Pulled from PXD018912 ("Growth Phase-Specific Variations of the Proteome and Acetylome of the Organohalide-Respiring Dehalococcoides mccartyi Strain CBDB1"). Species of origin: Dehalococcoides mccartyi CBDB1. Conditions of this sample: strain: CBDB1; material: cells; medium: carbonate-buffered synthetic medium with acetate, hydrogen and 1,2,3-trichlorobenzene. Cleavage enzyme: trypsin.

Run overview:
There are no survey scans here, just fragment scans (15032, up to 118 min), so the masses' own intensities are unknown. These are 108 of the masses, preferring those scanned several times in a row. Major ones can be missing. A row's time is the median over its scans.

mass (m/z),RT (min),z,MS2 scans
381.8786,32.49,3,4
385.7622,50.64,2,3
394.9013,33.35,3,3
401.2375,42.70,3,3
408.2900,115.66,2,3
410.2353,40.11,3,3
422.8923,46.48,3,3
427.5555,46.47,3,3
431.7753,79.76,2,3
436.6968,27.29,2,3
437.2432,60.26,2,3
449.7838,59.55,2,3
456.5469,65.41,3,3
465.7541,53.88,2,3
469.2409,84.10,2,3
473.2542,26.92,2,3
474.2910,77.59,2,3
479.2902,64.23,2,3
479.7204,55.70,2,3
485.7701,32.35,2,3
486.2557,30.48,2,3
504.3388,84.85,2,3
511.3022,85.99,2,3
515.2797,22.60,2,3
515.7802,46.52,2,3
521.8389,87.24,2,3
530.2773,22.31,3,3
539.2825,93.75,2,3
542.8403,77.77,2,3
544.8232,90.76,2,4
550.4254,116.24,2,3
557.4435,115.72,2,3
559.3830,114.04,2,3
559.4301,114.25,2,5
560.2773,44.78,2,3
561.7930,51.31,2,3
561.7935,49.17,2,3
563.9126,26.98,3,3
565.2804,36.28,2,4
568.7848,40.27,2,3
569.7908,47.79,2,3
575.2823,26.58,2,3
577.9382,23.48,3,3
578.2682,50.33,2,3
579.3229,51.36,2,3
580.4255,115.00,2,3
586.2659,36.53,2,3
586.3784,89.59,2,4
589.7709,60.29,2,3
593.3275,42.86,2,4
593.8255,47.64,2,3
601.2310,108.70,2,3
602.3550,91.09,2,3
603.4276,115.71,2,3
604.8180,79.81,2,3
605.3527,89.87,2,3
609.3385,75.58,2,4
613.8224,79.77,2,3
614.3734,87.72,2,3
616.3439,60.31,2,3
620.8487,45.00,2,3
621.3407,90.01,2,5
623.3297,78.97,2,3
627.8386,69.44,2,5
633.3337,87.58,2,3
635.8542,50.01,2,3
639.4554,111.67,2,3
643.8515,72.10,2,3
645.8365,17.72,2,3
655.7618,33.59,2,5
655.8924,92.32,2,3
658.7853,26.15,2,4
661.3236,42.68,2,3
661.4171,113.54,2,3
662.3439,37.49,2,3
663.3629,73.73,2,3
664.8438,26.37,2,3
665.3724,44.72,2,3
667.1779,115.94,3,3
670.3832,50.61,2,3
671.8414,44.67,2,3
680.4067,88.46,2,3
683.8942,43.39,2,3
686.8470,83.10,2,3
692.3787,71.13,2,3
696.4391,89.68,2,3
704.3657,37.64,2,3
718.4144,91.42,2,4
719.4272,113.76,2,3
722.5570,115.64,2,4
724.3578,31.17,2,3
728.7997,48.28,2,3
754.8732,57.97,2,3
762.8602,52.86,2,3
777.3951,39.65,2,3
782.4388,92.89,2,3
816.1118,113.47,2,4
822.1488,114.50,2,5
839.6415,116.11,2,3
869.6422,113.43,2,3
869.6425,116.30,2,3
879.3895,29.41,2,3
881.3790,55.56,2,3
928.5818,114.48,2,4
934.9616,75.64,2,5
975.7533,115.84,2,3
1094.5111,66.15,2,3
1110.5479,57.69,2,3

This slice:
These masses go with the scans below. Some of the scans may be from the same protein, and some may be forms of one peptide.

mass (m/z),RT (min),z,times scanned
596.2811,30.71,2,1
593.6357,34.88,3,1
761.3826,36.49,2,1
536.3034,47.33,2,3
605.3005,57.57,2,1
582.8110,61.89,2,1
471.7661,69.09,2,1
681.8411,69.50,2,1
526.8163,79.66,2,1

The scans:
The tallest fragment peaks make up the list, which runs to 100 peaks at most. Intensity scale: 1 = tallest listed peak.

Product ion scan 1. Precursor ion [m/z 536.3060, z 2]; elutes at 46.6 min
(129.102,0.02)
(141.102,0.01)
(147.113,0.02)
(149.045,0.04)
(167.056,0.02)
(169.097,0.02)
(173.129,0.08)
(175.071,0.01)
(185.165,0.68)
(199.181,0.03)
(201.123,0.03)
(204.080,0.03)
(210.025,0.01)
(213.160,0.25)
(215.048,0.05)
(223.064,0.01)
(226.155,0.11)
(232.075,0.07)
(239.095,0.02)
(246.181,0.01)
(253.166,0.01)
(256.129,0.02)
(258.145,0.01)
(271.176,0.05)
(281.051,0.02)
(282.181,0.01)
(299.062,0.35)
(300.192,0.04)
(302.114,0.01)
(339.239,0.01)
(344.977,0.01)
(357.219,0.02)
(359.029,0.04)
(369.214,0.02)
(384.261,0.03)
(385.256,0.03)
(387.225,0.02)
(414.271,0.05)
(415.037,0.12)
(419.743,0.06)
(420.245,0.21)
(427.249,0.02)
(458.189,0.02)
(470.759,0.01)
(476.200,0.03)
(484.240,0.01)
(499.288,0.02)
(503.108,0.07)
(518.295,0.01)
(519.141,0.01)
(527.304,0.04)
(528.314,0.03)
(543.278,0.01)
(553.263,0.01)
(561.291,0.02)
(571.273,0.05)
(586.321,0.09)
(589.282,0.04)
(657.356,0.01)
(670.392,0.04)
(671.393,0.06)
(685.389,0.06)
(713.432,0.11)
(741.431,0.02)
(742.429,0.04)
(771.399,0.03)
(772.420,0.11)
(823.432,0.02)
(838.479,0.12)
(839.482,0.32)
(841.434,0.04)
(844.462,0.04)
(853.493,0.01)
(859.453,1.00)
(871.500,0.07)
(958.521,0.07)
Ranked matches: unidentified

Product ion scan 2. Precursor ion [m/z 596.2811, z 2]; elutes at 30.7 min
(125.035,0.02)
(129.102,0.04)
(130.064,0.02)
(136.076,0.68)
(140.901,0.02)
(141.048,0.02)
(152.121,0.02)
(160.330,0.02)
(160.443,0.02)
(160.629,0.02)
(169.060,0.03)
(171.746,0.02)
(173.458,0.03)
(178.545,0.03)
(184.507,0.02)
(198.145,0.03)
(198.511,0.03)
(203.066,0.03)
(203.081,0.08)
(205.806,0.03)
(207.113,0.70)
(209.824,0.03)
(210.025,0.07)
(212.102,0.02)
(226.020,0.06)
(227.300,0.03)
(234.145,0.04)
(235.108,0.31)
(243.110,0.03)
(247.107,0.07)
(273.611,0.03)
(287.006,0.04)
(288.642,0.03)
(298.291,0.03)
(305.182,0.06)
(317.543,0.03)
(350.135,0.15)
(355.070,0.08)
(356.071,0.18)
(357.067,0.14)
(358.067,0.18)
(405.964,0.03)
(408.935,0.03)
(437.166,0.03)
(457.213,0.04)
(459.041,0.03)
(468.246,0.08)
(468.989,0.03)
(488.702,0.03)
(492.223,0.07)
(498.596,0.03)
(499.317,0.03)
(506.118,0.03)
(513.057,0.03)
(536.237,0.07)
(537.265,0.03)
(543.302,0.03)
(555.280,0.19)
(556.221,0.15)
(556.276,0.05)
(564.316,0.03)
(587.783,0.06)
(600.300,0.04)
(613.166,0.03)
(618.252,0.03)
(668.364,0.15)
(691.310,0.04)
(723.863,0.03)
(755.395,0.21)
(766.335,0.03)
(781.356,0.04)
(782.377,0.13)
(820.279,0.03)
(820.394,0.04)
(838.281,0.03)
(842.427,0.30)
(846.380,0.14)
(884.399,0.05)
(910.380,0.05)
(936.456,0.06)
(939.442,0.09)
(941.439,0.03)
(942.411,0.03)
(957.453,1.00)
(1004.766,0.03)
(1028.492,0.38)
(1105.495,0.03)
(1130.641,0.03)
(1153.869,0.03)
Ranked matches:
#1 YADSSISYASK (99%)
Ion assignments: 234.145 y2, 305.182 y3, 468.246 y4, 555.280 y5, 668.364 y6, 755.395 y7, 842.427 y8, 957.453 y9, 1028.492 y10, 235.108 b2, 350.135 b3, 437.166 b4, 129.102 y1-H2O, 537.265 y5-H2O, 939.442 y9-H2O, 207.113 a2, 203.066 internal-DS, 136.076 Y immonium

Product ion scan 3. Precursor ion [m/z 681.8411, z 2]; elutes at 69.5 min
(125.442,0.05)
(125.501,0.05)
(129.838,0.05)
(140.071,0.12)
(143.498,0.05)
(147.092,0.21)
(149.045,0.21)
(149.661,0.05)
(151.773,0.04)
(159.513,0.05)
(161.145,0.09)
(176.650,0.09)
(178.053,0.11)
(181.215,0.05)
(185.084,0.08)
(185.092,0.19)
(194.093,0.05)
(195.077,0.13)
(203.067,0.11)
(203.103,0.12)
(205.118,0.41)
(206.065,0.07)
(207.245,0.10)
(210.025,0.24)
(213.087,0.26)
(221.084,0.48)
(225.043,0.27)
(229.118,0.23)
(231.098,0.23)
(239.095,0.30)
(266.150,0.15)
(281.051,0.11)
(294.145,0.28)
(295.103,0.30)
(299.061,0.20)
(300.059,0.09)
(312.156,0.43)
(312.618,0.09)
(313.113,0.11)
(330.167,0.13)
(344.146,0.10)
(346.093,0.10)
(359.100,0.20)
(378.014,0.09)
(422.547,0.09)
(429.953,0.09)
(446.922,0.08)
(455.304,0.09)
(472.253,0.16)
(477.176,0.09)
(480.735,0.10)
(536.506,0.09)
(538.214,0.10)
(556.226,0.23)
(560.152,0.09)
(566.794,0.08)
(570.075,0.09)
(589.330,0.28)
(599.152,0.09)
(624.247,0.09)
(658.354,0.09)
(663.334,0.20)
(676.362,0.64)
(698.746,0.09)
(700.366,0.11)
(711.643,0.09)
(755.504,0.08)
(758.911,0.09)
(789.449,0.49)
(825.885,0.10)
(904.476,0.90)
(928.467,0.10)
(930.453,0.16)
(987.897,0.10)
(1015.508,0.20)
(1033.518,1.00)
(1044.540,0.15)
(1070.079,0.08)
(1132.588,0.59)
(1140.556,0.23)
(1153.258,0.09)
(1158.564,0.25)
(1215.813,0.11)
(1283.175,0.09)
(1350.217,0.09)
Ranked matches:
#1 ETVEDLSRLDSV (99%)
Ion assignments: 205.118 y2, 589.330 y5, 676.362 y6, 789.449 y7, 904.476 y8, 1033.518 y9, 1132.588 y10, 566.794 y10++, 231.098 b2, 330.167 b3, 930.453 b8, 1158.564 b10, 658.354 y6-H2O, 1015.508 y9-H2O, 213.087 b2-H2O, 312.156 b3-H2O, 556.226 b5-H2O, 1140.556 b10-H2O, 203.103 a2, 203.067 internal-DS, 229.118 internal-VE, 344.146 internal-VED, 472.253 internal-DLSR

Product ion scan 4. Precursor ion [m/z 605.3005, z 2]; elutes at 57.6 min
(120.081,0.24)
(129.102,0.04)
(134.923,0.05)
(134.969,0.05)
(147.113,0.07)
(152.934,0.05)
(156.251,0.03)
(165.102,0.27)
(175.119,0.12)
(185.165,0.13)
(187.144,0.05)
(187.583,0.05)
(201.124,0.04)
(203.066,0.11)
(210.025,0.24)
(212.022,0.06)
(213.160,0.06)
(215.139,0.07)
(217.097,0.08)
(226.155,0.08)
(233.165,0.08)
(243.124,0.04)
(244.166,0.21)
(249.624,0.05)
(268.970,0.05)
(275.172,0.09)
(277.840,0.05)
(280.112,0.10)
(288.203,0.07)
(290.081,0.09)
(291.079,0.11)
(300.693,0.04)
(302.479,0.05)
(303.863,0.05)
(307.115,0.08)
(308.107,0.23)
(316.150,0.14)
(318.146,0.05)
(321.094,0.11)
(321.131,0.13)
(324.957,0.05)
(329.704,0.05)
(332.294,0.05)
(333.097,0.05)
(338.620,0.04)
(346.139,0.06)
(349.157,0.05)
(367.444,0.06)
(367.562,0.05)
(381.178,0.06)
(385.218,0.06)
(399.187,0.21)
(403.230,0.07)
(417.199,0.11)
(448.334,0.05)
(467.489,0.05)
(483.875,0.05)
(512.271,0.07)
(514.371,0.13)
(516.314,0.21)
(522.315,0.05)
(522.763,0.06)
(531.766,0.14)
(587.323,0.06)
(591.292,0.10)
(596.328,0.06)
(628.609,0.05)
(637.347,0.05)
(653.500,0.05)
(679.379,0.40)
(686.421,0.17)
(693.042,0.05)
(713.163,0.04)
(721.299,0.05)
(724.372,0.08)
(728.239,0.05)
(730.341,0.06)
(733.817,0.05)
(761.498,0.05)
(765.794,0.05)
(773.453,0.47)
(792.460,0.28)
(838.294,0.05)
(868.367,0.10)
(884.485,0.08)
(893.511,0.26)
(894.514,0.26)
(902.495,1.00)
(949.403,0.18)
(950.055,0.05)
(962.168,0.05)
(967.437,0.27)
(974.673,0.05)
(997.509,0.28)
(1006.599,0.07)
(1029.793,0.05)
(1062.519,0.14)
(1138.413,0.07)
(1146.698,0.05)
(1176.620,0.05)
Ranked matches:
#1 FC[Carbamidomethyl]ESGDILIR (99%)
Ion assignments: 175.119 y1, 288.203 y2, 514.371 y4, 686.421 y6, 773.453 y7, 902.495 y8, 1062.519 y9, 531.766 y9++, 308.107 b2, 884.485 y8-H2O, 522.763 y9-H2O++, 280.112 a2, 120.081 F immonium
Further peaks fit a co-eluting peptide: SDLTLYIQQK (2+, m/z 604.83): 147.113 y1, 203.066 b2, 275.172 y2, 316.150 b3, 403.230 y3, 417.199 b4, 516.314 y4, 679.379 y5, 792.460 y6, 893.511 y7, 1006.599 y8

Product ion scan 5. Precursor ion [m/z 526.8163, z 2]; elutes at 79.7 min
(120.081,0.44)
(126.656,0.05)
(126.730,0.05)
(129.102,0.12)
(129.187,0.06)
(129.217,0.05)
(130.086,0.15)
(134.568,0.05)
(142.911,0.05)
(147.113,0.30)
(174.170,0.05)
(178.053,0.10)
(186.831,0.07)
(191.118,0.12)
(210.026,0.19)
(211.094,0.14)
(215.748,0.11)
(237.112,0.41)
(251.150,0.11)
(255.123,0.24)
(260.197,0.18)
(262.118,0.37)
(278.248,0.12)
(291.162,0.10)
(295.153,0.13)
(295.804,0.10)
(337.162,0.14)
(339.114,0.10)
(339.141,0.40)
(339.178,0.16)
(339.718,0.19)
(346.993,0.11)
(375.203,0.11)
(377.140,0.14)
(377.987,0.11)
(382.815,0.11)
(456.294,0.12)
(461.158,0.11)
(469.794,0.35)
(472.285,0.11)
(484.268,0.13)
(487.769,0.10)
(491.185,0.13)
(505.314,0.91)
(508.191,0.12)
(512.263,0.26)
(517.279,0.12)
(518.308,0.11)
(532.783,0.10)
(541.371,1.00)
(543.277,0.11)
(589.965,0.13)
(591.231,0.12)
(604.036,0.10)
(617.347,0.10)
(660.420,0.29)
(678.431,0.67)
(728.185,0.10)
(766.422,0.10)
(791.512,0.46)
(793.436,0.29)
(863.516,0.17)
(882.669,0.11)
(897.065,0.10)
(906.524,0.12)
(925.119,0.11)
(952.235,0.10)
Ranked matches:
#1 [Carbamyl]-AFLHPALLK (85%)
Ion assignments: 147.113 y1, 260.197 y2, 541.371 y5, 678.431 y6, 339.718 y6++, 791.512 y7, 469.794 y8++, 262.118 b2, 375.203 b3, 512.263 b4, 793.436 b7, 906.524 b8, 129.102 y1-H2O, 130.086 y1-NH3, 484.268 a4, 518.308 precursor-NH3++, 251.150 internal-LH, 120.081 F immonium

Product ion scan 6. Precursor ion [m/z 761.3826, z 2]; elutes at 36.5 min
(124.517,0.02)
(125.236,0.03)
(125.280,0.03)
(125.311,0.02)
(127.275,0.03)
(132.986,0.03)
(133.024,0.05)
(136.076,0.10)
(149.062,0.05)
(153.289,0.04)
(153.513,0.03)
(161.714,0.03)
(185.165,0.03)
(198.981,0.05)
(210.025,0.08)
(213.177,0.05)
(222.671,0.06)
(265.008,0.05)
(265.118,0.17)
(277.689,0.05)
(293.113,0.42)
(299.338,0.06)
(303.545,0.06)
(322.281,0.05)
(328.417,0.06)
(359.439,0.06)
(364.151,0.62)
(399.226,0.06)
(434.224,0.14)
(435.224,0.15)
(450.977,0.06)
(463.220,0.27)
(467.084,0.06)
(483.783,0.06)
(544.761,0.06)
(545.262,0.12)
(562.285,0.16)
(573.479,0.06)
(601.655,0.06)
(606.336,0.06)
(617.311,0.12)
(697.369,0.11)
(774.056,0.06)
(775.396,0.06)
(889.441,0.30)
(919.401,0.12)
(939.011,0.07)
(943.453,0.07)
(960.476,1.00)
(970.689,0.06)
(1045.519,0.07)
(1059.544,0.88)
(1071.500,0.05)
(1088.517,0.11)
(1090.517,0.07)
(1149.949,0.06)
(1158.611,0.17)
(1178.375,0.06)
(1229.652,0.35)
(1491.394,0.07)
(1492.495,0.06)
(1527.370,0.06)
Ranked matches:
#1 YEAVVANNVQSAEK (99%)
Ion assignments: 434.224 y4, 775.396 y7, 889.441 y8, 1059.544 y10, 1158.611 y11, 1229.652 y12, 293.113 b2, 364.151 b3, 463.220 b4, 562.285 b5, 960.476 b9, 545.262 y5-NH3, 943.453 b9-NH3, 1071.500 b10-NH3, 265.118 a2, 435.224 a4, 399.226 internal-EAVV, 136.076 Y immonium

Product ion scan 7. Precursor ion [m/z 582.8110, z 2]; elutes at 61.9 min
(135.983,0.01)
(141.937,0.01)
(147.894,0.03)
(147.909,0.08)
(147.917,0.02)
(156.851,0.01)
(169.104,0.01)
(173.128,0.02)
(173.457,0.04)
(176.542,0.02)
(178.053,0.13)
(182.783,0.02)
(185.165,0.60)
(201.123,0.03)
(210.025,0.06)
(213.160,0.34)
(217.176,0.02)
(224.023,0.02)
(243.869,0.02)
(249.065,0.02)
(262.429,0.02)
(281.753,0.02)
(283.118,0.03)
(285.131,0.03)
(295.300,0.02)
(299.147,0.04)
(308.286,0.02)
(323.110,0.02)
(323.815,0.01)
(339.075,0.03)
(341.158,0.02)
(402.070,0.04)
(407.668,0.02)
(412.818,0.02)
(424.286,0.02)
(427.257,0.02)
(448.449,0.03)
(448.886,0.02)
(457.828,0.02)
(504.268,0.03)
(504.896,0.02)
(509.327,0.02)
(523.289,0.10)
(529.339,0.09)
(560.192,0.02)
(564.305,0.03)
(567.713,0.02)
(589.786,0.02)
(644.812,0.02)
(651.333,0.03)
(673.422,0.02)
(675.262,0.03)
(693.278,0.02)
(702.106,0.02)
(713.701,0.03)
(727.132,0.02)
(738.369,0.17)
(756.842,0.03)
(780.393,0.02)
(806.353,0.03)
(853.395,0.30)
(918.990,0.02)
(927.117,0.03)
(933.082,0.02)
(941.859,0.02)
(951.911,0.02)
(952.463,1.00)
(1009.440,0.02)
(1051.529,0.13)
Ranked matches:
#1 IVVDSFDEIK (99%)
Ion assignments: 504.268 y4, 651.333 y5, 738.369 y6, 853.395 y7, 952.463 y8, 1051.529 y9, 213.160 b2, 427.257 b4, 185.165 a2

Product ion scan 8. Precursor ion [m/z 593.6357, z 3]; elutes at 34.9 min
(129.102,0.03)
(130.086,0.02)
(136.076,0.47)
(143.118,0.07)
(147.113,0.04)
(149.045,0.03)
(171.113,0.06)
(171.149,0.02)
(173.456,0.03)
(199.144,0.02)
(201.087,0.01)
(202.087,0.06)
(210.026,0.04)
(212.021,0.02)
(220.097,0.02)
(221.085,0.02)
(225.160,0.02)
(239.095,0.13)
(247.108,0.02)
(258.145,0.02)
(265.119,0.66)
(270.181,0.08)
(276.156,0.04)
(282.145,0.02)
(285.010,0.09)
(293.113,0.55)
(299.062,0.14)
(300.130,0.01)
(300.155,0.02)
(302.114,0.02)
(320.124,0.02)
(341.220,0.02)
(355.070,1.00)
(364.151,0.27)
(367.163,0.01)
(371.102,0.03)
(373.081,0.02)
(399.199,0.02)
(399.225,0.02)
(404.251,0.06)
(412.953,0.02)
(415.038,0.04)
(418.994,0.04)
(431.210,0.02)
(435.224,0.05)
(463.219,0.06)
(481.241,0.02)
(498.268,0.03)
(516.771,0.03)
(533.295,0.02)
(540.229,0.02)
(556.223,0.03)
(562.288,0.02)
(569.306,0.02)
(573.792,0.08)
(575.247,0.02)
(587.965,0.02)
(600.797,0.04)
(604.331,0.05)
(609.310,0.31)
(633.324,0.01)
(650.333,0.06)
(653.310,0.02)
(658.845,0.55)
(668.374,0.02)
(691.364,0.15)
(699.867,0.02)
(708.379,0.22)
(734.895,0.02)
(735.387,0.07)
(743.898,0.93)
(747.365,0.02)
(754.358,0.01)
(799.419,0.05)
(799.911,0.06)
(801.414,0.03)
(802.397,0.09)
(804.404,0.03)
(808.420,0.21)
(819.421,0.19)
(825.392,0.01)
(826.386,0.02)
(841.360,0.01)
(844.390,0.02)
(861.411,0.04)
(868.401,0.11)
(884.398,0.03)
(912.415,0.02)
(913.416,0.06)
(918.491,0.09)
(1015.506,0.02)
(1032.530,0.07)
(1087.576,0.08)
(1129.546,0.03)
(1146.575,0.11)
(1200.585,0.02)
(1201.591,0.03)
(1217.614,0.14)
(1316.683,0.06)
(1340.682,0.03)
Compared with scan 6, the neutral mass is about 257.13 Da heavier. Shared peaks include scan 6's b2, b3, b4 and b5. Shifted by that mass: that scan's y4 to 691.364 (y6 here), y7 to 1032.530 (y9 here), y8 to 1146.575 (y10 here), y10 to 1316.683 (y12 here).
Ranked matches:
#1 YEAVVANNVQSAEKEK (99%)
Ion assignments: 147.113 y1, 276.156 y2, 404.251 y3, 533.295 y4, 604.331 y5, 691.364 y6, 819.421 y7, 918.491 y8, 1032.530 y9, 516.771 y9++, 1146.575 y10, 573.792 y10++, 1217.614 y11, 609.310 y11++, 1316.683 y12, 658.845 y12++, 708.379 y13++, 743.898 y14++, 808.420 y15++, 293.113 b2, 364.151 b3, 463.219 b4, 562.288 b5, 633.324 b6, 747.365 b7, 861.411 b8, 129.102 y1-H2O, 130.086 y1-NH3, 258.145 y2-H2O, 801.414 y7-H2O, 802.397 y7-NH3, 1015.506 y9-NH3, 1129.546 y10-NH3, 1200.585 y11-NH3, 600.797 y11-NH3++, 650.333 y12-NH3++, 699.867 y13-NH3++, 734.895 y14-H2O++, 735.387 y14-NH3++, 799.419 y15-H2O++, 799.911 y15-NH3++, 844.390 b8-NH3, 265.119 a2, 435.224 a4, 587.965 precursor-NH3+++, 143.118 internal-AV-CO, 171.113 internal-AV, 171.149 internal-VV-CO, 199.144 internal-VV, 201.087 internal-EA, 270.181 internal-AVV, 282.145 internal-EAV-H2O, 300.130 internal-ANN, 300.155 internal-EAV, 341.220 internal-AVVA, 399.199 internal-VANN, 399.225 internal-EAVV, 136.076 Y immonium, 1201.591 y11-NH3 iso1

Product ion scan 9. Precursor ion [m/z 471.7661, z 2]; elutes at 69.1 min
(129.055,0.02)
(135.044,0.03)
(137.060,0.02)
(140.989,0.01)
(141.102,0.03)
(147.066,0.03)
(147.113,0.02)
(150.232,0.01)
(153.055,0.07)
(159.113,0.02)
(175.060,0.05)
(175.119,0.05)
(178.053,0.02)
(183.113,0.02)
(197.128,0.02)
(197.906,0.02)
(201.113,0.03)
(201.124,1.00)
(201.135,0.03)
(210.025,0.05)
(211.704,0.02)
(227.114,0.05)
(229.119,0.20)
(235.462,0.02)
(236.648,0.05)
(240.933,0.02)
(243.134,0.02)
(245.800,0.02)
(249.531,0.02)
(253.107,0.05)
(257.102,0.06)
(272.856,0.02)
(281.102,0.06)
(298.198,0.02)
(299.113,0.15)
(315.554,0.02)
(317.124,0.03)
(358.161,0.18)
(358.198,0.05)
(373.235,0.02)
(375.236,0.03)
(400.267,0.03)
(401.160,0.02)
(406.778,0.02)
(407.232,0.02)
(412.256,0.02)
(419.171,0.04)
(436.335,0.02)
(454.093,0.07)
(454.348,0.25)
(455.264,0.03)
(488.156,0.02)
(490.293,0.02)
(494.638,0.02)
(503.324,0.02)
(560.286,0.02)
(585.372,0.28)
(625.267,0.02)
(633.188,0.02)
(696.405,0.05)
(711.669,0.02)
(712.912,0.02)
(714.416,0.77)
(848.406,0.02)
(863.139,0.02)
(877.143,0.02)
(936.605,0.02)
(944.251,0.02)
Ranked matches:
#1 DIELPSLR (85%)
Ion assignments: 175.119 y1, 375.236 y3, 236.648 y4++, 585.372 y5, 714.416 y6, 229.119 b2, 358.161 b3, 455.264 y4-NH3, 696.405 y6-H2O, 201.124 a2, 243.134 internal-IE

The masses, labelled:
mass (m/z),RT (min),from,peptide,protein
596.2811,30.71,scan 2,YADSSISYASK,lysA
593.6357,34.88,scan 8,YEAVVANNVQSAEKEK,lysA
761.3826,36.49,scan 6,YEAVVANNVQSAEK,lysA
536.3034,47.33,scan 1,unlabelled,-
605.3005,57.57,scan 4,FC[Carbamidomethyl]ESGDILIR,lysA
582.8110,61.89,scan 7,IVVDSFDEIK,lysA
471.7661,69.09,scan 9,DIELPSLR,lysA
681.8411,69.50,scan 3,ETVEDLSRLDSV,lysA
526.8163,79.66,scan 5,[Carbamyl]-AFLHPALLK,lysA

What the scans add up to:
- Scans 2, 3, 4, 5, 6, 7, 8 and 9: 8 peptides of Diaminopimelate decarboxylase (lysA, A0A916KM01). These scans cover residues 60-79, 132-141, 340-355, 362-379 and 423-434 of its 434 residues.